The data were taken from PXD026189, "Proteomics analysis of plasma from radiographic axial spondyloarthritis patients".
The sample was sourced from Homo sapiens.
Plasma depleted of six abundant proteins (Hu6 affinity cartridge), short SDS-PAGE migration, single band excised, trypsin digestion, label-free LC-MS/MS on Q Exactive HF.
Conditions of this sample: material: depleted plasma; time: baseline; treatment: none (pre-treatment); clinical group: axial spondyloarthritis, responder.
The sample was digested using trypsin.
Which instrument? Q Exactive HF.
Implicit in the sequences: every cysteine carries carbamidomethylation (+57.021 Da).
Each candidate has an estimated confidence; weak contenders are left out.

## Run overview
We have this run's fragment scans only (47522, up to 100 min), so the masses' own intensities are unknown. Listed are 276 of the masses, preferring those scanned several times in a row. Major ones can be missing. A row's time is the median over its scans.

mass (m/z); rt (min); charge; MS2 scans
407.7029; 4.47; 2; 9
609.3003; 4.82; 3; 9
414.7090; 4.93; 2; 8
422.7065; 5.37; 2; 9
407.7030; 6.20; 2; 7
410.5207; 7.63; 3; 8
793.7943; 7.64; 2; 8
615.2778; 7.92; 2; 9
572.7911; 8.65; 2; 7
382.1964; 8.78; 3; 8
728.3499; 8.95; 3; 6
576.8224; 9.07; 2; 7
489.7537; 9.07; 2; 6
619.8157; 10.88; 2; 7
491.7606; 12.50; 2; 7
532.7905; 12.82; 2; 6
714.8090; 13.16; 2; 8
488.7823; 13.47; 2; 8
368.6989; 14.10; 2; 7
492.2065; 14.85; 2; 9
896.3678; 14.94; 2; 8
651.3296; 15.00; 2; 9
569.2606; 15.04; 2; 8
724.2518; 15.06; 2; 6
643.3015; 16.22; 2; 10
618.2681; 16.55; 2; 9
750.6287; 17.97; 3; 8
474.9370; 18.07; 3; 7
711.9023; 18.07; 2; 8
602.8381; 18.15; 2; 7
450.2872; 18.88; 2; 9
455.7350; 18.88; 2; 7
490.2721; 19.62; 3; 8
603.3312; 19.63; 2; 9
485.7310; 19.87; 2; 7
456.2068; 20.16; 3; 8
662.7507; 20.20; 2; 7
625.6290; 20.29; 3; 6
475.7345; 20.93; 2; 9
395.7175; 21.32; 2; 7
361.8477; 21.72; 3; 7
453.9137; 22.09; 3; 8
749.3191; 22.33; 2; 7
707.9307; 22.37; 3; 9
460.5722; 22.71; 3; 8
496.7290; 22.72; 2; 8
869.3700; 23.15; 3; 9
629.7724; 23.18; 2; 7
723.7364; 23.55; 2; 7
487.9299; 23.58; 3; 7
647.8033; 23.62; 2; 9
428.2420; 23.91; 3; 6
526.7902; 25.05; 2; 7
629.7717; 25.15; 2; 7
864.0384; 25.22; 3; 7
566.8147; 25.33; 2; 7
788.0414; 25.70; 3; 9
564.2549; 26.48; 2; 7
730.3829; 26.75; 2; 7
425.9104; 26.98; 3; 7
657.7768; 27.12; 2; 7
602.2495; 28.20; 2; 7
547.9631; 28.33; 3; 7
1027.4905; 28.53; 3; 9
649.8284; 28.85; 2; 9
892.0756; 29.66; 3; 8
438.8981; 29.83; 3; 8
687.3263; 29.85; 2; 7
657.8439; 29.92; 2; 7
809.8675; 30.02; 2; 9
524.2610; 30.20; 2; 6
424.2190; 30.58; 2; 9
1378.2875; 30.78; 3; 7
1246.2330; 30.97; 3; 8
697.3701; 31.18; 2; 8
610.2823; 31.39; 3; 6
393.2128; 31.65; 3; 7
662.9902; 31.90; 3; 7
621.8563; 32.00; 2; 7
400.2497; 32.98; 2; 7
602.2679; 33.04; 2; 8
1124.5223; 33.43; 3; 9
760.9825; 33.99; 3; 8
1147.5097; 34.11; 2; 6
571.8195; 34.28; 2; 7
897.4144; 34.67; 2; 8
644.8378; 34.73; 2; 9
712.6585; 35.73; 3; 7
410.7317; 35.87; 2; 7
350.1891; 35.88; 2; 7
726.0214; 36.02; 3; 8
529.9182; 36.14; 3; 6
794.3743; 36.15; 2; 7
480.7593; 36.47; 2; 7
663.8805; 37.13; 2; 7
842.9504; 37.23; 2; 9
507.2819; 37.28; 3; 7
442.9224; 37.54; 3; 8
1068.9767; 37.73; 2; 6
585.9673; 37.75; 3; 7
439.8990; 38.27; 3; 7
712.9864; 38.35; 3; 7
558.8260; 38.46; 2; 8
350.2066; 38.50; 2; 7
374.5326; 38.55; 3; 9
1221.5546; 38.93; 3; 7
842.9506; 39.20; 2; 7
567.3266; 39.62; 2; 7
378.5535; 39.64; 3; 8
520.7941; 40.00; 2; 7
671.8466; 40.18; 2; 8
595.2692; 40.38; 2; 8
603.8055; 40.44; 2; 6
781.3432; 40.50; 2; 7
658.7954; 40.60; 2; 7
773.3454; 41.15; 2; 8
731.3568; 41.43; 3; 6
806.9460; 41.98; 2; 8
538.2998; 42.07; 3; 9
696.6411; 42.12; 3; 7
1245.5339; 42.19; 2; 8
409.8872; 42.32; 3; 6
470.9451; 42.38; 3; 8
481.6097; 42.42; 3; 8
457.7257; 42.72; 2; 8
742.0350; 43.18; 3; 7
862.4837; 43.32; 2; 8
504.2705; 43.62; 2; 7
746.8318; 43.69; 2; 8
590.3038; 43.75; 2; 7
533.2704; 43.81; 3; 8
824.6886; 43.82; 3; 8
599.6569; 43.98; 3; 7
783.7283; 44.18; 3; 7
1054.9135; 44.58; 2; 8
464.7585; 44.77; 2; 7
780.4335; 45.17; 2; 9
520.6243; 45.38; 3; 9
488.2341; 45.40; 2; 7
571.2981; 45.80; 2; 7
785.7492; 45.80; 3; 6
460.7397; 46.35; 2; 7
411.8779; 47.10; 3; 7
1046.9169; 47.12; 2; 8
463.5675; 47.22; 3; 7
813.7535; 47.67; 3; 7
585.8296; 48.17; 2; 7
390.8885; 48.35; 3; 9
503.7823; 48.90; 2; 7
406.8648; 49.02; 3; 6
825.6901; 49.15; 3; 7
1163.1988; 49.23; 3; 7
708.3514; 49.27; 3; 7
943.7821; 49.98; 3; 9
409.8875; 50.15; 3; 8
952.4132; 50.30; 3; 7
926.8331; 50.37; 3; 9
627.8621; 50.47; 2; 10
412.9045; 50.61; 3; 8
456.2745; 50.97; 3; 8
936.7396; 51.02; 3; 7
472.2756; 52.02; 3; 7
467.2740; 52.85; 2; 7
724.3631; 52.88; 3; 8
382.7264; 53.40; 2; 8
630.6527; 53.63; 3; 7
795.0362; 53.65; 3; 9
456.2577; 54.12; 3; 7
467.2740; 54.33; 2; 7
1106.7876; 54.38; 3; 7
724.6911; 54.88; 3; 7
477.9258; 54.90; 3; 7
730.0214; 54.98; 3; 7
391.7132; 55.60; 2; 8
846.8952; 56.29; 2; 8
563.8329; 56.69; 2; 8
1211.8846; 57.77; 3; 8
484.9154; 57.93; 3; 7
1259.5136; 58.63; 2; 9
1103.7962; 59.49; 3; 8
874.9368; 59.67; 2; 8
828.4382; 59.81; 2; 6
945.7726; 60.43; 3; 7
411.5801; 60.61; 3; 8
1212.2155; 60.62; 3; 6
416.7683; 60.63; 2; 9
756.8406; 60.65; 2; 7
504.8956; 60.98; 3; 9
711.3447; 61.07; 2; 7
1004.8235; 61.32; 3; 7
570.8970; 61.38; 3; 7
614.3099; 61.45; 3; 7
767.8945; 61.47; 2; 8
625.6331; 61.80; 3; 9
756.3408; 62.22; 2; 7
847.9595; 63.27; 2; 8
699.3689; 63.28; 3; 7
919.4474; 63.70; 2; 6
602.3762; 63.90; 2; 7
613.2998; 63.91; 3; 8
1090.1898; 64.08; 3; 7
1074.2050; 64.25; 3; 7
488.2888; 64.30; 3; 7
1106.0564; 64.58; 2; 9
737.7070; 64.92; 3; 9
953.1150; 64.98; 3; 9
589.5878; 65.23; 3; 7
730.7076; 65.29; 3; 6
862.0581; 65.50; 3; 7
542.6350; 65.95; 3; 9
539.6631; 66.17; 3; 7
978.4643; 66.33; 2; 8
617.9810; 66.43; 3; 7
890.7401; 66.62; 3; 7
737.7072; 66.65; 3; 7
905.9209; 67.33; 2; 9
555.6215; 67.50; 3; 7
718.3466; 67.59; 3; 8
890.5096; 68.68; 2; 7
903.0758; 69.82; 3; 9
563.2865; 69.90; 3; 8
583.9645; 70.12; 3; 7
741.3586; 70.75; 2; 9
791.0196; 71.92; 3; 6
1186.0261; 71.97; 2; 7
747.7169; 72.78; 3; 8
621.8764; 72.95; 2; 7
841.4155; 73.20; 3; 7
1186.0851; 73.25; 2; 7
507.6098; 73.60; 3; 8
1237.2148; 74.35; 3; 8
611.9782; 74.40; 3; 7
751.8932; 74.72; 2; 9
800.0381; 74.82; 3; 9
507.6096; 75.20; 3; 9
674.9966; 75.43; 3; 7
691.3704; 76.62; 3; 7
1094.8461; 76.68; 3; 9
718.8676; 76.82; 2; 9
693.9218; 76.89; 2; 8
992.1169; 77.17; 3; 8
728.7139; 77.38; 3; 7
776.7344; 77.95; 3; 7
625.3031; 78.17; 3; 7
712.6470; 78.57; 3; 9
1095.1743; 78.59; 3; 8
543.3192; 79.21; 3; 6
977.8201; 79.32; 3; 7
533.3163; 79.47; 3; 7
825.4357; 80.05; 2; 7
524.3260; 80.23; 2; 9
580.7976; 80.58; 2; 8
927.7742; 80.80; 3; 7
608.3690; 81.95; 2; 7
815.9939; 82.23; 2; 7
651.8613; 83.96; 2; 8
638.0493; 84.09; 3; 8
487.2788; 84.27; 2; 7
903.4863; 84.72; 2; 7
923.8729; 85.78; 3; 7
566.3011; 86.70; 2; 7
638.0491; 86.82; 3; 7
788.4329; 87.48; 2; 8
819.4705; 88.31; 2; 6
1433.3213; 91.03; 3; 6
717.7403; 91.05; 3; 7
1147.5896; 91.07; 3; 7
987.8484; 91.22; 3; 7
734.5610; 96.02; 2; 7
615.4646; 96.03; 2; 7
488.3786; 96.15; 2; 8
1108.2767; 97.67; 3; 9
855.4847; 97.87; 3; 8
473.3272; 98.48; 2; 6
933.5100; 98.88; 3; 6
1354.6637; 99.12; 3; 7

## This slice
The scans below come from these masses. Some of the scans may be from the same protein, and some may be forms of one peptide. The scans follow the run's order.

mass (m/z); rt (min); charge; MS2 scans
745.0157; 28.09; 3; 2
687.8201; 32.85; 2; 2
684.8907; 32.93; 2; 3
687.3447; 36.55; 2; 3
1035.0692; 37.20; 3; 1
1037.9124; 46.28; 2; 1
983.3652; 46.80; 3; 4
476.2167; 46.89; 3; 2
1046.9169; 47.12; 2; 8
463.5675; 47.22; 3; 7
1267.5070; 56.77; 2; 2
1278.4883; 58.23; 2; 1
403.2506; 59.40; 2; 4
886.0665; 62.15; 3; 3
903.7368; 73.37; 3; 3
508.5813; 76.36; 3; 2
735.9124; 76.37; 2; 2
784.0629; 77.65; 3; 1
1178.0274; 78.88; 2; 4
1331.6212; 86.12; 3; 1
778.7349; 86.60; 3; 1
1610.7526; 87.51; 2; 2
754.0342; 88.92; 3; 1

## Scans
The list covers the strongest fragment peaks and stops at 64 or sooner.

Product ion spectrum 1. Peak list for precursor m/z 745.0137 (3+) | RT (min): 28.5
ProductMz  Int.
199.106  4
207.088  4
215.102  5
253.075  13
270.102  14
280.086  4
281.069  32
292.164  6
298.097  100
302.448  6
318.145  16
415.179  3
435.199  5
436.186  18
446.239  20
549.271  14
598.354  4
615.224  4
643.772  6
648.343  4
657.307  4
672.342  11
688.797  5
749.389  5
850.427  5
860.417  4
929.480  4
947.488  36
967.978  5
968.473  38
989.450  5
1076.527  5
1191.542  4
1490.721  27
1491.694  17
Matched peaks:
| m/z | ion |
|---|---|
| 436.19 | y3 |
| 549.27 | y4 |
| 648.34 | y5 |
| 749.39 | y6 |
| 850.43 | y7 |
| 947.49 | y8 |
| 1076.53 | y9 |
| 1191.54 | y10 |
| 1490.72 | y13 |
| 968.47 | y17²⁺ |
| 298.10 | b2 |
| 615.22 | b5 |
| 643.77 | b11²⁺ |
| 929.48 | y8-H2O |
| 280.09 | b2-H2O |
| 270.10 | a2 |
| 199.11 | internal PT |
| 292.16 | internal YK |
| 318.15 | internal PGY |
| 415.18 | internal PTTD |
| 446.24 | internal PGYK |
| 672.34 | internal PTTVIC |
Top hit: CHPGYKPTTDEPTTVICQ[Deamidated]K
Assignment confidence: very strong
Next best: nothing close

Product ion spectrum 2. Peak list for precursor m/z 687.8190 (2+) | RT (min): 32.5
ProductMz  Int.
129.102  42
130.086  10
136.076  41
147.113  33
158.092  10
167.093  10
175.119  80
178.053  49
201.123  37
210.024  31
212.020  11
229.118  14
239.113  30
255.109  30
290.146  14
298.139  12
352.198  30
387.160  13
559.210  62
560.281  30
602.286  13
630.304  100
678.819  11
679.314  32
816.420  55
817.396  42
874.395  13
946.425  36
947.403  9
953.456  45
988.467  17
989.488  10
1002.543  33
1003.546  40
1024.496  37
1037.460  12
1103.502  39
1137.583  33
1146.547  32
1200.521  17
Matched peaks:
| m/z | ion |
|---|---|
| 175.12 | y1 |
| 602.29 | y4 |
| 816.42 | y6 |
| 988.47 | y8 |
| 1103.50 | y9 |
| 630.30 | y10²⁺ |
| 387.16 | b3 |
| 559.21 | b5 |
| 874.40 | b8 |
| 1037.46 | b9 |
| 1200.52 | b10 |
| 158.09 | y1-NH3 |
| 255.11 | b2-NH3 |
| 678.82 | precursor-H2O²⁺ |
| 679.31 | precursor-NH3²⁺ |
| 136.08 | imm Y |
Top hit: DRDGN[Deamidated]TLTYYR
Assignment confidence: very strong
Next best: nothing close

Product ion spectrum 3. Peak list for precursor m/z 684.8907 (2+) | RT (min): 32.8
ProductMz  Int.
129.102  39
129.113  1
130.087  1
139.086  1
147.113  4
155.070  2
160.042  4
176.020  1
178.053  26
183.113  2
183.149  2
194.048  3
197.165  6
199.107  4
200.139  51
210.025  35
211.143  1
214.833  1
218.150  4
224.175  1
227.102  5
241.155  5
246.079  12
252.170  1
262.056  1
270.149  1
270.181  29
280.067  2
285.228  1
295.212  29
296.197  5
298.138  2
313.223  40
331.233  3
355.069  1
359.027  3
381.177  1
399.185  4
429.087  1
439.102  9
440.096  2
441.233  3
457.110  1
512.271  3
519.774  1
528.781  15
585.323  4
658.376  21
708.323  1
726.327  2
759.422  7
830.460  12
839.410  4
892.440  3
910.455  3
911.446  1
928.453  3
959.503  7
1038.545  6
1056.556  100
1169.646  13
Matched peaks: none made
Top hit: no peptide assigned

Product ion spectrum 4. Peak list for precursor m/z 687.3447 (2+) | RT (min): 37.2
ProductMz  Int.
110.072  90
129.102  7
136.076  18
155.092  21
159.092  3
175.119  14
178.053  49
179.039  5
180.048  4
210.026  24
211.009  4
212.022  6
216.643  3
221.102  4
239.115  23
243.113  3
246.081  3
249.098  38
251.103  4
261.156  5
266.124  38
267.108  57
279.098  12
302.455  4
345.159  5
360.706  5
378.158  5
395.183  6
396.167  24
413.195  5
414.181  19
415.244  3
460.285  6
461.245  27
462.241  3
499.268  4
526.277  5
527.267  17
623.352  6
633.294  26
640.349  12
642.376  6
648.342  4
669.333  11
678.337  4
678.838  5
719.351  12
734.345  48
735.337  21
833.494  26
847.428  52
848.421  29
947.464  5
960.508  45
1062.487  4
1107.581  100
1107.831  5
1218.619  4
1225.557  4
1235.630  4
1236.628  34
Matched peaks:
| m/z | ion |
|---|---|
| 175.12 | y1 |
| 461.25 | y4 |
| 633.29 | y6 |
| 734.35 | y7 |
| 847.43 | y8 |
| 960.51 | y9 |
| 1107.58 | y10 |
| 1236.63 | y11 |
| 267.11 | b2 |
| 414.18 | b3 |
| 527.27 | b4 |
| 640.35 | b5 |
| 1218.62 | y11-H2O |
| 249.10 | b2-H2O |
| 396.17 | b3-H2O |
| 239.12 | a2 |
| 499.27 | a4 |
| 678.34 | precursor-H2O²⁺ |
| 678.84 | precursor-NH3²⁺ |
| 110.07 | imm H |
Top hit: HQ[Deamidated]FLLTGDTQGR
Assignment confidence: strong
Next best: nothing close

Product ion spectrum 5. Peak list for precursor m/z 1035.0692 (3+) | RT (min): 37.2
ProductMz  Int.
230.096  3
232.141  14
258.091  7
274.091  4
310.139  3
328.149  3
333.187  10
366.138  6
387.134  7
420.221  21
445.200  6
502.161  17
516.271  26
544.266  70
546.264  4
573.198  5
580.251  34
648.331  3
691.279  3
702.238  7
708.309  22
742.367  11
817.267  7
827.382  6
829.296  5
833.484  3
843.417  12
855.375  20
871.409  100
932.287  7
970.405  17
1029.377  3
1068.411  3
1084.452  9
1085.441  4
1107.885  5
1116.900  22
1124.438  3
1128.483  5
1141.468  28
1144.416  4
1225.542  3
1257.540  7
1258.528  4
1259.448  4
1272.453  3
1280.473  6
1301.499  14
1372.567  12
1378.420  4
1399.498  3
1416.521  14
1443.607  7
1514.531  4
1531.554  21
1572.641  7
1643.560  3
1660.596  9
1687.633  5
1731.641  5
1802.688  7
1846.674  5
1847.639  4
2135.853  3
Matched peaks:
| m/z | ion |
|---|---|
| 232.14 | y2 |
| 333.19 | y3 |
| 420.22 | y4 |
| 580.25 | y5 |
| 708.31 | y6 |
| 855.38 | y7 |
| 970.41 | y8 |
| 1084.45 | y9 |
| 1141.47 | y10 |
| 1301.50 | y11 |
| 1416.52 | y12 |
| 1531.55 | y13 |
| 1660.60 | y14 |
| 1731.64 | y15 |
| 1846.67 | y16 |
| 1116.90 | y19²⁺ |
| 1280.47 | y22²⁺ |
| 445.20 | b3 |
| 544.27 | b4 |
| 742.37 | b6 |
| 871.41 | b7 |
| 1128.48 | b9 |
| 1257.54 | b10 |
| 1372.57 | b11 |
| 1443.61 | b12 |
| 1572.64 | b13 |
| 1802.69 | b15 |
| 691.28 | y6-NH3 |
| 1124.44 | y10-NH3 |
| 1399.50 | y12-NH3 |
| 1514.53 | y13-NH3 |
| 1643.56 | y14-NH3 |
| 1107.89 | y19-H2O²⁺ |
| 516.27 | a4 |
| 843.42 | a7 |
| 1029.38 | precursor-NH3³⁺ |
| 230.10 | internal PC-CO |
| 258.09 | internal PC |
| 310.14 | internal PTE-H2O |
| 328.15 | internal PTE |
| 387.13 | internal EPC |
| 502.16 | internal PCED |
| 573.20 | internal PCEDA |
| 702.24 | internal PCEDAE |
Top hit: RQCVPTEPCEDAEDDCGNDFQCSTGR
Assignment confidence: very strong
Next best: nothing close

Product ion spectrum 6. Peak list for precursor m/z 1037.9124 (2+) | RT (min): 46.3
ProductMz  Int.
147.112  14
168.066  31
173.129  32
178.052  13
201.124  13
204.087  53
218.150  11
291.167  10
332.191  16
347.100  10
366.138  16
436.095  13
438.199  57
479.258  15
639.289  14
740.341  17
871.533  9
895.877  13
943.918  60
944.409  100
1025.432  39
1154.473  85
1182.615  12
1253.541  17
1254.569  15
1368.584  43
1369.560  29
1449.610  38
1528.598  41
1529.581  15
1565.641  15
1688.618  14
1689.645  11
Matched peaks:
| m/z | ion |
|---|---|
| 147.11 | y1 |
| 218.15 | y2 |
| 332.19 | y3 |
| 479.26 | y4 |
| 639.29 | y5 |
| 740.34 | y6 |
| 1025.43 | y9 |
| 1154.47 | y10 |
| 1253.54 | y11 |
| 1528.60 | y13 |
| 1688.62 | y14 |
| 201.12 | b2 |
| 173.13 | a2 |
| 347.10 | internal GEC |
| 436.10 | internal CCD |
Top hit: SLGECCDVED[Dehydrated]STTCFNAK
Assignment confidence: weak
Next best: SLGECCDVEDST[Dehydrated]TCFNAK, very weak; SLGECCDVEDS[Dehydrated]TTCFNAK, very weak

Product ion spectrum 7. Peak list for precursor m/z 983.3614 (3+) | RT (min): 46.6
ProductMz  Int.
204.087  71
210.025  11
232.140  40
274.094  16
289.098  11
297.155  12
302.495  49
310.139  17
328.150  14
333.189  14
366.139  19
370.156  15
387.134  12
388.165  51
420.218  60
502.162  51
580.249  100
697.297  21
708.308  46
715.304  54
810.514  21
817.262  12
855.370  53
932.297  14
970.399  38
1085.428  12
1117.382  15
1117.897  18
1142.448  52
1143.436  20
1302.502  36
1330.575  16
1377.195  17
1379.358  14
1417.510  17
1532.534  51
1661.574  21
Relative to scan 5, the neutral mass is about 155.12 Da lighter. Recurring here: scan 5's y2, y3, y4, y5, y6, y7 and y8.
Matched peaks:
| m/z | ion |
|---|---|
| 232.14 | y2 |
| 333.19 | y3 |
| 420.22 | y4 |
| 580.25 | y5 |
| 708.31 | y6 |
| 855.37 | y7 |
| 970.40 | y8 |
| 1085.43 | y9 |
| 1142.45 | y10 |
| 1417.51 | y12 |
| 1532.53 | y13 |
| 1661.57 | y14 |
| 1117.38 | y19²⁺ |
| 289.10 | b2 |
| 388.17 | b3 |
| 715.30 | b6 |
| 370.16 | b3-H2O |
| 697.30 | b6-H2O |
| 310.14 | internal PTE-H2O |
| 328.15 | internal PTE |
| 387.13 | internal EPC |
| 502.16 | internal PCED |
Top hit: QCVPTEPCEDAEDDCGN[Deamidated]DFQCSTGR
Assignment confidence: very strong
Next best: nothing close

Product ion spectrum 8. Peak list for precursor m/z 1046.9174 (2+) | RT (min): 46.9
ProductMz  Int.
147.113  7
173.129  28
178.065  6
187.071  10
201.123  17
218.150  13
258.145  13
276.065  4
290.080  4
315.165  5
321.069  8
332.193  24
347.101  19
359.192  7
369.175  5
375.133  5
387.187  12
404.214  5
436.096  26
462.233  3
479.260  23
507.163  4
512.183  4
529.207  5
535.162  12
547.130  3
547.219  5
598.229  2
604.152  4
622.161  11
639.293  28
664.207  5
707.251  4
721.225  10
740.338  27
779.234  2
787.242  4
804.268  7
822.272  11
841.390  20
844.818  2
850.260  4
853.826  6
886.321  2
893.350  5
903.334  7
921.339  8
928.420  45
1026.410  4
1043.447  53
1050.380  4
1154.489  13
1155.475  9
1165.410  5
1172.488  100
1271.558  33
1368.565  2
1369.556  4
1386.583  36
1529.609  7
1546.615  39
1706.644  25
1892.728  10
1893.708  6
Matched peaks:
| m/z | ion |
|---|---|
| 147.11 | y1 |
| 218.15 | y2 |
| 332.19 | y3 |
| 479.26 | y4 |
| 639.29 | y5 |
| 740.34 | y6 |
| 841.39 | y7 |
| 928.42 | y8 |
| 1043.45 | y9 |
| 1172.49 | y10 |
| 1271.56 | y11 |
| 1386.58 | y12 |
| 1546.62 | y13 |
| 1706.64 | y14 |
| 853.83 | y14²⁺ |
| 1892.73 | y16 |
| 201.12 | b2 |
| 258.15 | b3 |
| 387.19 | b4 |
| 547.22 | b5 |
| 707.25 | b6 |
| 822.27 | b7 |
| 921.34 | b8 |
| 1050.38 | b9 |
| 1165.41 | b10 |
| 315.17 | y3-NH3 |
| 462.23 | y4-NH3 |
| 1026.41 | y9-NH3 |
| 1154.49 | y10-H2O |
| 1155.48 | y10-NH3 |
| 1368.57 | y12-H2O |
| 1369.56 | y12-NH3 |
| 844.82 | y14-H2O²⁺ |
| 369.18 | b4-H2O |
| 529.21 | b5-H2O |
| 804.27 | b7-H2O |
| 903.33 | b8-H2O |
| 173.13 | a2 |
| 359.19 | a4 |
| 893.35 | a8 |
| 187.07 | internal GE |
| 276.07 | internal CD |
| 290.08 | internal EC |
| 321.07 | internal CC |
| 347.10 | internal GEC |
| 375.13 | internal CDV |
| 436.10 | internal CCD |
| 535.16 | internal CCDV |
Top hit: SLGECCDVEDSTTCFNAK
Assignment confidence: very strong
Next best: nothing close

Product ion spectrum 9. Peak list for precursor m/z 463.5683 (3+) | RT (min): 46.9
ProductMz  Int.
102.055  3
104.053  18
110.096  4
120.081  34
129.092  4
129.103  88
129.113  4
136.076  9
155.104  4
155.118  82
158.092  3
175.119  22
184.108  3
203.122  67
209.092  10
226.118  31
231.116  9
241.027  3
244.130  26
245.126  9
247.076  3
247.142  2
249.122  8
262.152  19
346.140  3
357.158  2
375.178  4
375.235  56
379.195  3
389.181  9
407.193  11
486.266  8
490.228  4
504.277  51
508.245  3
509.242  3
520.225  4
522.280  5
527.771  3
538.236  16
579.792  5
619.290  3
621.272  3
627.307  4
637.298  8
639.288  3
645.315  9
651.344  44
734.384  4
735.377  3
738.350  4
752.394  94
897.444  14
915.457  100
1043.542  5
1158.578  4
Matched peaks:
| m/z | ion |
|---|---|
| 175.12 | y1 |
| 262.15 | y2 |
| 375.24 | y3 |
| 504.28 | y4 |
| 651.34 | y5 |
| 752.39 | y6 |
| 915.46 | y7 |
| 1043.54 | y8 |
| 522.28 | y8²⁺ |
| 1158.58 | y9 |
| 579.79 | y9²⁺ |
| 645.32 | y10²⁺ |
| 231.12 | b2 |
| 346.14 | b3 |
| 637.30 | b5 |
| 738.35 | b6 |
| 158.09 | y1-NH3 |
| 245.13 | y2-NH3 |
| 486.27 | y4-H2O |
| 244.13 | y4-NH3²⁺ |
| 734.38 | y6-H2O |
| 897.44 | y7-H2O |
| 619.29 | b5-H2O |
| 203.12 | a2 |
| 247.08 | internal MD |
| 249.12 | internal TF |
| 407.19 | internal DKY |
| 538.24 | internal MDKY |
| 102.06 | imm E |
| 104.05 | imm M |
| 120.08 | imm F |
| 129.11 | imm R |
| 136.08 | imm Y |
Top hit: VMDKYTFELSR
Assignment confidence: very strong
Next best: nothing close

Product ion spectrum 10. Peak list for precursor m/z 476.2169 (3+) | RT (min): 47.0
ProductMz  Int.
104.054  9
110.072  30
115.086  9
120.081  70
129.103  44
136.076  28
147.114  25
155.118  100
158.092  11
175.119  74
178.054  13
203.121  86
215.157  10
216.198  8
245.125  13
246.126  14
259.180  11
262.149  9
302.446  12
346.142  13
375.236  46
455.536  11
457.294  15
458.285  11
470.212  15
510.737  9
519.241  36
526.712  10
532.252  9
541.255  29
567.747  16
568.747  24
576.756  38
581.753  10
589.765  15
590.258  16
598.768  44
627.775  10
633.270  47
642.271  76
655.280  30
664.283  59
Against scan 9, this peptide measures about 37.95 Da heavier. Recurring here: scan 9's b3, y1, y2 and y3. Moved by the same mass, divided by the ion's charge: scan 9's y8²⁺ to 541.26, y9²⁺ to 598.77, y10²⁺ to 664.28.
Matched peaks:
| m/z | ion |
|---|---|
| 175.12 | y1 |
| 262.15 | y2 |
| 375.24 | y3 |
| 541.26 | y8²⁺ |
| 598.77 | y9²⁺ |
| 664.28 | y10²⁺ |
| 346.14 | b3 |
| 526.71 | b8²⁺ |
| 158.09 | y1-NH3 |
| 245.13 | y2-NH3 |
| 532.25 | y8-H2O²⁺ |
| 589.77 | y9-H2O²⁺ |
| 590.26 | y9-NH3²⁺ |
| 655.28 | y10-H2O²⁺ |
| 203.12 | a2 |
| 470.21 | precursor-H2O³⁺ |
| 104.05 | imm M |
| 120.08 | imm F |
| 136.08 | imm Y |
Top hit: VMDKYTFELSR and a calcium ion in place of two protons (+37.947 Da), position not fixed by the fragments
Assignment confidence: strong
Next best: nothing close

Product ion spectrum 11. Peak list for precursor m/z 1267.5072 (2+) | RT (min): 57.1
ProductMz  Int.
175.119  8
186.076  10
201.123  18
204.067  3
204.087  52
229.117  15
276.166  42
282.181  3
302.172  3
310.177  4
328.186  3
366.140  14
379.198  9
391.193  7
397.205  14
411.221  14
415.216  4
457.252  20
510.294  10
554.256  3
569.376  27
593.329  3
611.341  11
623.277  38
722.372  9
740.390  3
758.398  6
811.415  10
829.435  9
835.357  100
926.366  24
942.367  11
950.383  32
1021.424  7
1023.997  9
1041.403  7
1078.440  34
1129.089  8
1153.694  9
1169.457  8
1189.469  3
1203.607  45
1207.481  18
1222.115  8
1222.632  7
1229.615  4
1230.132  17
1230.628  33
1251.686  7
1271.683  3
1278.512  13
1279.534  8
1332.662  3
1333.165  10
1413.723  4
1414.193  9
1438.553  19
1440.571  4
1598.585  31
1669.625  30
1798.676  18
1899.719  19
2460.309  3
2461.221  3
Matched peaks: none made
Top hit: none found

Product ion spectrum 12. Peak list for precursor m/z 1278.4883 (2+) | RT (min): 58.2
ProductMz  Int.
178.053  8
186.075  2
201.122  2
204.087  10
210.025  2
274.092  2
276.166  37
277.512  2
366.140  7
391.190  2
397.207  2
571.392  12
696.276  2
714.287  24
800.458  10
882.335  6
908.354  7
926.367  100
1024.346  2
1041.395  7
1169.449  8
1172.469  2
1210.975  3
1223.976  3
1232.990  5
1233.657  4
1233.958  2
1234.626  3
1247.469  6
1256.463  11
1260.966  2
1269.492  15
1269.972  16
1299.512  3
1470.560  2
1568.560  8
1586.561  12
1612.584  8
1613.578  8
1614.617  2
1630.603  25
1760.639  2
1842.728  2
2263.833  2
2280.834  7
Matched peaks:
| m/z | ion |
|---|---|
| 276.17 | y2 |
| 391.19 | y3 |
| 714.29 | y5 |
| 926.37 | y7 |
| 1041.40 | y8 |
| 1169.45 | y10 |
| 1760.64 | y15 |
| 366.14 | b3 |
| 1630.60 | b15 |
| 1842.73 | b17 |
| 2280.83 | b20 |
| 696.28 | y5-H2O |
| 908.35 | y7-H2O |
| 1612.58 | b15-H2O |
| 1269.49 | precursor-H2O²⁺ |
| 1269.97 | precursor-NH3²⁺ |
| 201.12 | internal SL |
| 1613.58 | b15-H2O isotope |
Top hit: EVVSLTEACCAEGADPDCYDTR plus a potassium ion in place of a proton (+37.956 Da), site not determined
Assignment confidence: weak
Next best: nothing close

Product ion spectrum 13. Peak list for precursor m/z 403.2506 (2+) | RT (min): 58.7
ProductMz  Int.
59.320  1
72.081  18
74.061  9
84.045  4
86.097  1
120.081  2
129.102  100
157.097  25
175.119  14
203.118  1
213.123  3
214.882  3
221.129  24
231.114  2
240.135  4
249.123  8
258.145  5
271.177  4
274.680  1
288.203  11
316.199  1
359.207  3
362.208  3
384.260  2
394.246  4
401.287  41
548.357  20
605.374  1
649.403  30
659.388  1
Matched peaks:
| m/z | ion |
|---|---|
| 175.12 | y1 |
| 288.20 | y2 |
| 401.29 | y3 |
| 548.36 | y4 |
| 274.68 | y4²⁺ |
| 649.40 | y5 |
| 157.10 | b2 |
| 258.15 | b3 |
| 271.18 | y2-NH3 |
| 384.26 | y3-NH3 |
| 316.20 | y5-H2O²⁺ |
| 240.14 | b3-H2O |
| 129.10 | a2 |
| 394.25 | precursor-H2O²⁺ |
| 221.13 | internal TF-CO |
| 231.11 | internal TF-H2O |
| 249.12 | internal TF |
| 362.21 | internal TFL |
| 72.08 | imm V |
| 74.06 | imm T |
| 86.10 | imm L/I |
| 120.08 | imm F |
Top hit: GVTFLLR
Assignment confidence: very strong
Next best: nothing close

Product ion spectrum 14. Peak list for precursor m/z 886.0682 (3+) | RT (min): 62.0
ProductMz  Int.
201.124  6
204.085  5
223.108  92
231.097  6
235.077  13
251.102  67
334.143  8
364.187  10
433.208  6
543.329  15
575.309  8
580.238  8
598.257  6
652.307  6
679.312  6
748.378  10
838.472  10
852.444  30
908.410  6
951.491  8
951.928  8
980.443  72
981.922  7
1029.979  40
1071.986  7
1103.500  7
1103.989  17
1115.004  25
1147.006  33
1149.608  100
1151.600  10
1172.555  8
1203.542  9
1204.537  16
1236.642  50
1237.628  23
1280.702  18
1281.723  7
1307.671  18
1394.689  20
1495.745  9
Matched peaks:
| m/z | ion |
|---|---|
| 852.44 | y6 |
| 951.49 | y7 |
| 1149.61 | y9 |
| 575.31 | y9²⁺ |
| 1236.64 | y10 |
| 1307.67 | y11 |
| 1394.69 | y12 |
| 1495.75 | y13 |
| 748.38 | y13²⁺ |
| 908.41 | y15²⁺ |
| 951.93 | y16²⁺ |
| 980.44 | y17²⁺ |
| 1029.98 | y18²⁺ |
| 1103.50 | y19²⁺ |
| 1147.01 | y20²⁺ |
| 1203.54 | y21²⁺ |
| 251.10 | b2 |
| 364.19 | b3 |
| 598.26 | b5 |
| 1115.00 | y20-CH4SO²⁺ |
| 433.21 | b4-H2O |
| 580.24 | b5-H2O |
| 679.31 | b6-H2O |
| 223.11 | a2 |
| 201.12 | internal LS |
| 235.08 | internal SM[Oxidation] |
| 334.14 | internal SM[Oxidation]V |
Top hit: SYLSM[Oxidation]VGSCCTSASPTVCFLKER
Assignment confidence: very strong
Next best: nothing close

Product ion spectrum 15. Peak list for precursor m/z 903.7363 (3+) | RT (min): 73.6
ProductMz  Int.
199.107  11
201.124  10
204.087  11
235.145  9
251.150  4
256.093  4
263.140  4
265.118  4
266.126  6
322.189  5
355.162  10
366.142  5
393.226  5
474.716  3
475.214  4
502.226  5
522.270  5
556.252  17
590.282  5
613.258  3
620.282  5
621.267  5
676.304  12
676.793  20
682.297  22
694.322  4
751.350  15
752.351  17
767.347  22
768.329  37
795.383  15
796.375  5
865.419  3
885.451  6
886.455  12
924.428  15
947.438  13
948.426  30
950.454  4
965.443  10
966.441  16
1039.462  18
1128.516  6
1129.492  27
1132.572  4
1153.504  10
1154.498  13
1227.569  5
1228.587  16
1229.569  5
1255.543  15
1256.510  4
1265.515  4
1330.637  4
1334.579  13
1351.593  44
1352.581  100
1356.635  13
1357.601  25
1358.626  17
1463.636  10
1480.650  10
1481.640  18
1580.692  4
Matched peaks:
| m/z | ion |
|---|---|
| 322.19 | y2 |
| 393.23 | y3 |
| 522.27 | y4 |
| 682.30 | y5 |
| 795.38 | y6 |
| 924.43 | y7 |
| 1039.46 | y8 |
| 1154.50 | y9 |
| 1255.54 | y10 |
| 1352.58 | y11 |
| 676.79 | y11²⁺ |
| 1481.64 | y12 |
| 1580.69 | y13 |
| 266.13 | b2 |
| 620.28 | b5 |
| 767.35 | b6 |
| 965.44 | b8 |
| 1128.52 | b9 |
| 1227.57 | b10 |
| 1356.64 | b11 |
| 1334.58 | y11-H2O |
| 1463.64 | y12-H2O |
| 947.44 | b8-H2O |
| 948.43 | b8-NH3 |
| 474.72 | b8-NH3²⁺ |
| 556.25 | b9-NH3²⁺ |
| 199.11 | internal PT |
| 235.15 | internal YV-CO |
| 263.14 | internal YV |
| 265.12 | internal TY |
| 355.16 | internal PQE |
| 590.28 | internal PTYVE |
| 475.21 | b8-NH3²⁺ isotope |
| 966.44 | b8 isotope |
Top hit: HQPQEFPTYVEPTN[Deamidated]DEICEAFR selected as M+1
Assignment confidence: strong
Next best: nothing close

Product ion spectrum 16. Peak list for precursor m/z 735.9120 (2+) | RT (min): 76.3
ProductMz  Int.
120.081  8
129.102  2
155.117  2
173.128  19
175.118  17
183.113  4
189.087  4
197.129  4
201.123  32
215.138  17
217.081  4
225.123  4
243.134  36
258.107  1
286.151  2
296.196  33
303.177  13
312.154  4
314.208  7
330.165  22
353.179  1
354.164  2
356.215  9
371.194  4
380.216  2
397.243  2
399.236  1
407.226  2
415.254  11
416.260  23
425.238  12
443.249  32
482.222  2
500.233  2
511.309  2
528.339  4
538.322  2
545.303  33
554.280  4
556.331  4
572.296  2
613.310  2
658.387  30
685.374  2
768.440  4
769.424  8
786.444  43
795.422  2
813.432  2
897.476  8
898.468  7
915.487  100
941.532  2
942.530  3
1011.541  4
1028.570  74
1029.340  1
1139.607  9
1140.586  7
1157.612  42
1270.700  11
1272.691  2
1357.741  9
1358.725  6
Matched peaks:
| m/z | ion |
|---|---|
| 175.12 | y1 |
| 303.18 | y2 |
| 416.26 | y3 |
| 545.30 | y4 |
| 658.39 | y5 |
| 786.44 | y6 |
| 915.49 | y7 |
| 1028.57 | y8 |
| 1157.61 | y9 |
| 1270.70 | y10 |
| 201.12 | b2 |
| 314.21 | b3 |
| 443.25 | b4 |
| 556.33 | b5 |
| 685.37 | b6 |
| 813.43 | b7 |
| 286.15 | y2-NH3 |
| 399.24 | y3-NH3 |
| 768.44 | y6-H2O |
| 769.42 | y6-NH3 |
| 897.48 | y7-H2O |
| 898.47 | y7-NH3 |
| 1011.54 | y8-NH3 |
| 1139.61 | y9-H2O |
| 1140.59 | y9-NH3 |
| 183.11 | b2-H2O |
| 296.20 | b3-H2O |
| 425.24 | b4-H2O |
| 538.32 | b5-H2O |
| 795.42 | b7-H2O |
| 173.13 | a2 |
| 415.25 | a4 |
| 528.34 | a5 |
| 215.14 | internal LE-CO |
| 225.12 | internal LE-H2O |
| 243.13 | internal LE |
| 258.11 | internal EQ |
| 312.15 | internal SLE-H2O |
| 330.17 | internal SLE |
| 353.18 | internal IEQ-H2O |
| 356.22 | internal LEI |
| 371.19 | internal IEQ |
| 500.23 | internal EIEQ |
Top hit: LSLEIEQLELQR
Assignment confidence: very strong
Next best: nothing close

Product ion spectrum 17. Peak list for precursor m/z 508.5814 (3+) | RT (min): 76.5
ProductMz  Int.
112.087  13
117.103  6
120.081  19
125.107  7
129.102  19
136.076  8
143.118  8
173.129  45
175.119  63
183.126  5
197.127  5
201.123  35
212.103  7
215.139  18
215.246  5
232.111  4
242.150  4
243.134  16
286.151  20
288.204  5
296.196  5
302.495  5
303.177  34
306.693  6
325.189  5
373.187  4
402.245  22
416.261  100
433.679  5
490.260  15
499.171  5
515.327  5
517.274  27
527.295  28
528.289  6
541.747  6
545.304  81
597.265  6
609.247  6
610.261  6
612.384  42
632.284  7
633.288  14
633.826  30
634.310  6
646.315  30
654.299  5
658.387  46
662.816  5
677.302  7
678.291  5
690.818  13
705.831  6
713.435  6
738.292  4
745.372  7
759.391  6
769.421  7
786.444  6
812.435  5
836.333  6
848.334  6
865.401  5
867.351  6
Compared with scan 16, the neutral mass is about 52.91 Da heavier. Shared peaks include scan 16's b2, y1, y2, y3, y4, y5 and y6. Moved by the same mass: scan 16's b5 to 609.25, b6 to 738.29.
Matched peaks:
| m/z | ion |
|---|---|
| 175.12 | y1 |
| 303.18 | y2 |
| 416.26 | y3 |
| 545.30 | y4 |
| 658.39 | y5 |
| 786.44 | y6 |
| 705.83 | y11²⁺ |
| 201.12 | b2 |
| 609.25 | b5 |
| 738.29 | b6 |
| 286.15 | y2-NH3 |
| 527.30 | y4-H2O |
| 769.42 | y6-NH3 |
| 296.20 | b3-H2O |
| 848.33 | b7-H2O |
| 173.13 | a2 |
| 215.14 | internal IE-CO |
| 242.15 | internal QL |
| 243.13 | internal IE |
| 112.09 | imm R-NH3 |
Top hit: LSLEIEQLELQR plus an iron(III) ion in place of three protons (+52.911 Da), site not determined
Assignment confidence: strong
Next best: nothing close

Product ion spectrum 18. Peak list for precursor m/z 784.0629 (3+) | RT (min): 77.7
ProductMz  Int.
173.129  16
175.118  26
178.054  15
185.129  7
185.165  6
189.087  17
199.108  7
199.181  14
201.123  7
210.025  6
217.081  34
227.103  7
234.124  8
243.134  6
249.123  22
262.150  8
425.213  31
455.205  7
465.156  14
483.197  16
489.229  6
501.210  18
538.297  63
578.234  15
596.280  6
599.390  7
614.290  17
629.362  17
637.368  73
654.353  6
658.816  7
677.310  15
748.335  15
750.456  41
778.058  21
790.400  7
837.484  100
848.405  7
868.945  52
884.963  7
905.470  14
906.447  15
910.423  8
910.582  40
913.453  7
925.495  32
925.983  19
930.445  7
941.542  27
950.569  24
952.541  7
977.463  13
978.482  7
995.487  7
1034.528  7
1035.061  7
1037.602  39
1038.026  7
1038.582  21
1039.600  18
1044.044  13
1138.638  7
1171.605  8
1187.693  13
Matched peaks:
| m/z | ion |
|---|---|
| 175.12 | y1 |
| 262.15 | y2 |
| 425.21 | y3 |
| 538.30 | y4 |
| 637.37 | y5 |
| 750.46 | y6 |
| 837.48 | y7 |
| 950.57 | y8 |
| 1037.60 | y9 |
| 1138.64 | y10 |
| 868.95 | y15²⁺ |
| 925.50 | y16²⁺ |
| 501.21 | b4 |
| 614.29 | b5 |
| 483.20 | b4-H2O |
| 596.28 | b5-H2O |
| 748.34 | b13-H2O²⁺ |
| 848.41 | b15-H2O²⁺ |
| 249.12 | a2 |
| 778.06 | precursor-H2O³⁺ |
| 173.13 | internal SL-CO |
| 189.09 | internal TS |
| 201.12 | internal SL |
Top hit: EFSHLGKEDFTSLSLVLYSR and a sodium ion in place of a proton (+21.982 Da), position not fixed by the fragments
Assignment confidence: strong
Next best: nothing close

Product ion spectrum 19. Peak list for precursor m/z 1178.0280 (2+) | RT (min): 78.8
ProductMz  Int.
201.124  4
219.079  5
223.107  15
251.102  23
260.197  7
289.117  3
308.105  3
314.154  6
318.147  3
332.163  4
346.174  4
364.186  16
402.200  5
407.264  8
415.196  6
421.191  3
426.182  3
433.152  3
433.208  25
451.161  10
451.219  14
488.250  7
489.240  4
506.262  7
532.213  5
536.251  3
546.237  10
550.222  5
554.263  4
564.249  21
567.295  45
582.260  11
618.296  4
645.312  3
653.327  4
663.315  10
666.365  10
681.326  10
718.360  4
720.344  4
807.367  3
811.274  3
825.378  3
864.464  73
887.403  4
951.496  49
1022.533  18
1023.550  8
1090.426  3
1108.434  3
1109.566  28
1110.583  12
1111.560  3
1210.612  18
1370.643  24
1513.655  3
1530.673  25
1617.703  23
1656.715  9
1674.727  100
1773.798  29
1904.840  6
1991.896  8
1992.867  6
Matched peaks:
| m/z | ion |
|---|---|
| 260.20 | y2 |
| 407.26 | y3 |
| 567.30 | y4 |
| 666.37 | y5 |
| 864.46 | y7 |
| 951.50 | y8 |
| 1022.53 | y9 |
| 1109.57 | y10 |
| 1210.61 | y11 |
| 1370.64 | y12 |
| 1530.67 | y13 |
| 1617.70 | y14 |
| 1674.73 | y15 |
| 1773.80 | y16 |
| 887.40 | y16²⁺ |
| 1904.84 | y17 |
| 251.10 | b2 |
| 364.19 | b3 |
| 451.22 | b4 |
| 582.26 | b5 |
| 681.33 | b6 |
| 825.38 | b8 |
| 1513.66 | y13-NH3 |
| 1656.72 | y15-H2O |
| 346.17 | b3-H2O |
| 433.21 | b4-H2O |
| 564.25 | b5-H2O |
| 663.32 | b6-H2O |
| 720.34 | b7-H2O |
| 807.37 | b8-H2O |
| 223.11 | a2 |
| 554.26 | a5 |
| 201.12 | internal LS |
| 219.08 | internal SM |
| 308.11 | internal CF |
| 314.15 | internal LSM-H2O |
| 318.15 | internal SMV |
| 332.16 | internal LSM |
| 421.19 | internal CFL |
| 718.36 | internal PTVCFL |
Top hit: SYLSMVGSCCTSASPTVCFLK
Assignment confidence: very strong
Next best: nothing close

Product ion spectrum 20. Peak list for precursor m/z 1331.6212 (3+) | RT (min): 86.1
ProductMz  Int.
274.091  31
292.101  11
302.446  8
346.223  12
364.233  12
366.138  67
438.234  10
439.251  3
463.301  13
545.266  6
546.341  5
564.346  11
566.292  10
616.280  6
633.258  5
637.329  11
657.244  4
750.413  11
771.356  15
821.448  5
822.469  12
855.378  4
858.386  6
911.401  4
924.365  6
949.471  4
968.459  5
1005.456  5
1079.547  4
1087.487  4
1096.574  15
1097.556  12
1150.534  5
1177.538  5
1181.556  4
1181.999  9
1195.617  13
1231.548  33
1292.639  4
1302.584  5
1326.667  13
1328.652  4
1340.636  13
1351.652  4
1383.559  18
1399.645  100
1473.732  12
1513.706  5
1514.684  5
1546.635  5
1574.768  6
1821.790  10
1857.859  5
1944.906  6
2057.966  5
Matched peaks:
| m/z | ion |
|---|---|
| 545.27 | y5 |
| 771.36 | y7 |
| 858.39 | y8 |
| 1005.46 | y9 |
| 1231.55 | y11 |
| 616.28 | y11²⁺ |
| 1302.58 | y12 |
| 1399.65 | y13 |
| 1857.86 | y17 |
| 1944.91 | y18 |
| 2057.97 | y19 |
| 1513.71 | y29²⁺ |
| 1383.56 | b13 |
| 1821.79 | b17 |
| 911.40 | b17²⁺ |
| 439.25 | internal PVEL |
Top hit: LHDN[Deamidated]QNGWSGDSAPVELILSDETLPAPEFSPEPESGR selected as M+1
Assignment confidence: moderate
Next best: LHDNQ[Deamidated]NGWSGDSAPVELILSDETLPAPEFSPEPESGR selected as M+1, very weak

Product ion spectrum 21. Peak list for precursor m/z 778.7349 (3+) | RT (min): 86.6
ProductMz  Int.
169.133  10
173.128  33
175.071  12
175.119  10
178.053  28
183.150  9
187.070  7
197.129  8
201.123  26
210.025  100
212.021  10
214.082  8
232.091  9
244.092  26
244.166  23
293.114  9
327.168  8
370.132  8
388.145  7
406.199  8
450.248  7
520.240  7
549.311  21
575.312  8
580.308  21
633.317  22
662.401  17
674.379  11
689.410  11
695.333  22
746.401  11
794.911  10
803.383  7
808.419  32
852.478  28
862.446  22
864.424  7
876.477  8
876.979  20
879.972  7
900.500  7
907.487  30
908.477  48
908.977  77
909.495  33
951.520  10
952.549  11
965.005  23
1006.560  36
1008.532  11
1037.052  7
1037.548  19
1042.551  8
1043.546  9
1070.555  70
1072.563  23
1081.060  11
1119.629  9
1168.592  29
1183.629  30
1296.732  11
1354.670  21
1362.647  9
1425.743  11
Matched peaks:
| m/z | ion |
|---|---|
| 580.31 | y5 |
| 695.33 | y6 |
| 808.42 | y7 |
| 907.49 | y8 |
| 1070.56 | y9 |
| 1183.63 | y10 |
| 1296.73 | y11 |
| 1425.74 | y12 |
| 794.91 | y13²⁺ |
| 879.97 | y15²⁺ |
| 908.48 | y16²⁺ |
| 965.01 | y17²⁺ |
| 1008.53 | y18²⁺ |
| 1037.05 | y19²⁺ |
| 175.07 | b2 |
| 1119.63 | y10-CH4SO |
| 876.48 | y16-CH4SO²⁺ |
| 244.09 | b3-H2O |
| 388.15 | b5-H2O |
| 214.08 | internal SSG-H2O |
| 232.09 | internal SSG |
| 908.98 | y16²⁺ isotope |
Top hit: SSSGSLGGLYELIYVLDKASM[Oxidation]K
Assignment confidence: very strong
Next best: nothing close

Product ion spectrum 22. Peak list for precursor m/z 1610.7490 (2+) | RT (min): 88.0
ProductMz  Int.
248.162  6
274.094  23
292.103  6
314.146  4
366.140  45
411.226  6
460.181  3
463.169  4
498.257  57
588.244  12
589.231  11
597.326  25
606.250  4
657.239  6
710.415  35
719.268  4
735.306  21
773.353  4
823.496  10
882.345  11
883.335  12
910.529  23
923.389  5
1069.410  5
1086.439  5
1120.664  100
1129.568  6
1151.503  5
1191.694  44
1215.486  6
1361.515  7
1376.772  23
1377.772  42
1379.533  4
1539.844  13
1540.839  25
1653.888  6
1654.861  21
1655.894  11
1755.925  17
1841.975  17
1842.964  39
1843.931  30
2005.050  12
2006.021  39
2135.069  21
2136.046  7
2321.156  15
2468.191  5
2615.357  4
Matched peaks:
| m/z | ion |
|---|---|
| 248.16 | y2 |
| 411.23 | y3 |
| 498.26 | y4 |
| 597.33 | y5 |
| 710.42 | y6 |
| 823.50 | y7 |
| 910.53 | y8 |
| 1120.66 | y10 |
| 1191.69 | y11 |
| 1377.77 | y13 |
| 1540.84 | y14 |
| 1654.86 | y15 |
| 1755.93 | y16 |
| 1842.96 | y17 |
| 2006.02 | y18 |
| 2135.07 | y19 |
| 2321.16 | y20 |
| 2468.19 | y21 |
| 606.25 | b5 |
| 1086.44 | b8 |
| 1215.49 | b9 |
| 460.18 | b4-H2O |
| 588.24 | b5-H2O |
| 589.23 | b5-NH3 |
| 735.31 | b6-H2O |
| 882.35 | b7-H2O |
| 883.34 | b7-NH3 |
| 1069.41 | b8-NH3 |
| 1361.52 | b10-NH3 |
| 314.15 | internal ANQ |
| 463.17 | internal M[Oxidation]WE |
Top hit: EYANQFM[Oxidation]WEYSTNYGQ[Deamidated]APLSLLVSYTK
Assignment confidence: moderate
Next best: EYANQFM[Oxidation]WEYSTN[Deamidated]YGQAPLSLLVSYTK, very weak

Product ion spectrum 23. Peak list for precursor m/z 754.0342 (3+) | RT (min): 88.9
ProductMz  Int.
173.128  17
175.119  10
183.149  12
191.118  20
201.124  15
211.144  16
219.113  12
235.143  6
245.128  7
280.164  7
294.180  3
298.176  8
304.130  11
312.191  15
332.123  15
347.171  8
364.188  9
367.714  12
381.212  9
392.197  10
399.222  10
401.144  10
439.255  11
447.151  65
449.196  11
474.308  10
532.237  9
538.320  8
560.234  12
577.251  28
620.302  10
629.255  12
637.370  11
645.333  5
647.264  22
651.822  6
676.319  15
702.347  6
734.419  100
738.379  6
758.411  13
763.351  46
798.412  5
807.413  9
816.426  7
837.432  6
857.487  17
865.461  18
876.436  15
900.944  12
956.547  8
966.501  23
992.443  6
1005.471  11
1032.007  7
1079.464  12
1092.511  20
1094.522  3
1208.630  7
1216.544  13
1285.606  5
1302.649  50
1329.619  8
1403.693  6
Matched peaks:
| m/z | ion |
|---|---|
| 175.12 | y1 |
| 449.20 | y3 |
| 577.25 | y4 |
| 676.32 | y5 |
| 763.35 | y6 |
| 876.44 | y7 |
| 1005.47 | y8 |
| 1092.51 | y9 |
| 1302.65 | y11 |
| 651.82 | y11²⁺ |
| 1403.69 | y12 |
| 702.35 | y12²⁺ |
| 807.41 | y14²⁺ |
| 332.12 | b3 |
| 447.15 | b4 |
| 560.23 | b5 |
| 647.26 | b6 |
| 1285.61 | y11-NH3 |
| 798.41 | y14-H2O²⁺ |
| 629.26 | b6-H2O |
| 304.13 | a3 |
| 532.24 | a5 |
| 173.13 | internal LS-CO |
| 183.15 | internal PL-CO |
| 201.12 | internal LS |
| 211.14 | internal PL |
| 280.16 | internal LSP-H2O |
| 294.18 | internal PLT-H2O |
| 298.18 | internal LSP |
| 312.19 | internal PLT |
| 399.22 | internal SPLT |
Top hit: [Gln->pyro-Glu]-QGYDLSPLTPLSELSVQCNR
Assignment confidence: very strong
Next best: nothing close

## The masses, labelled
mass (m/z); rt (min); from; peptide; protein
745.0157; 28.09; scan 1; CHPGYKPTTDEPTTVICQ[Deamidated]K; C4BPA
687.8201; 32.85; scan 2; DRDGN[Deamidated]TLTYYR; C9
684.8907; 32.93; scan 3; unknown; -
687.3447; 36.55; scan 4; HQ[Deamidated]FLLTGDTQGR; A1BG
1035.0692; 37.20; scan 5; RQCVPTEPCEDAEDDCGNDFQCSTGR; C9
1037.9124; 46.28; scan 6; SLGECCDVED[Dehydrated]STTCFNAK (site uncertain); GC
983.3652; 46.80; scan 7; QCVPTEPCEDAEDDCGN[Deamidated]DFQCSTGR; C9
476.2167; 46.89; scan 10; VMDKYTFELSR and a calcium ion in place of two protons (+37.947 Da), position not fixed by the fragments; GC
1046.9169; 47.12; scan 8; SLGECCDVEDSTTCFNAK; GC
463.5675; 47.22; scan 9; VMDKYTFELSR; GC
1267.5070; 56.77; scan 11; unknown; -
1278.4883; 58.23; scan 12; EVVSLTEACCAEGADPDCYDTR with a potassium ion in place of a proton (+37.956 Da); the site is not settled (only a guess); GC, if the peptide is right
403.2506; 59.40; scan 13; GVTFLLR; A1BG
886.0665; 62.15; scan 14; SYLSM[Oxidation]VGSCCTSASPTVCFLKER; GC
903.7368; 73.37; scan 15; HQPQEFPTYVEPTN[Deamidated]DEICEAFR selected as M+1; GC
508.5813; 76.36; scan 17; LSLEIEQLELQR plus an iron(III) ion in place of three protons (+52.911 Da), site not determined; C4BPA
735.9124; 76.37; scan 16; LSLEIEQLELQR; C4BPA
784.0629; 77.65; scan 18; EFSHLGKEDFTSLSLVLYSR, carrying a sodium ion in place of a proton (+21.982 Da) at an undetermined site; GC
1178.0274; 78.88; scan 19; SYLSMVGSCCTSASPTVCFLK; GC
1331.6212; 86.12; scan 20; LHDN[Deamidated]QNGWSGDSAPVELILSDETLPAPEFSPEPESGR selected as M+1 (uncertain); A1BG
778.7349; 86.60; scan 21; SSSGSLGGLYELIYVLDKASM[Oxidation]K; C9
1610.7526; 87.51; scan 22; EYANQFM[Oxidation]WEYSTNYGQ[Deamidated]APLSLLVSYTK (site uncertain); GC
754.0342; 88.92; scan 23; [Gln->pyro-Glu]-QGYDLSPLTPLSELSVQCNR; F13B

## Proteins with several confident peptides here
- Scans 1, 16 and 17: 2 peptides of C4b-binding protein alpha chain (C4BPA, P04003). These scans cover residues 332-350 and 574-585 of its 597 residues.
- Scans 2, 5, 7 and 21: 4 peptides of Complement component C9 (C9, P02748). These scans cover residues 86-111, 184-194 and 347-368 of its 559 residues.
- Scans 4, 13 and 20: 3 peptides of Alpha-1B-glycoprotein (A1BG, P04217). These scans cover residues 79-90, 145-151 and 283-319 of its 495 residues.
- Scans 6, 8, 9, 10, 14, 15, 18, 19 and 22: 7 peptides of Vitamin D-binding protein (GC, P02774). These scans cover residues 31-50, 128-149, 154-203, 342-352 and 371-388 of its 474 residues. Scan 12 may belong here too.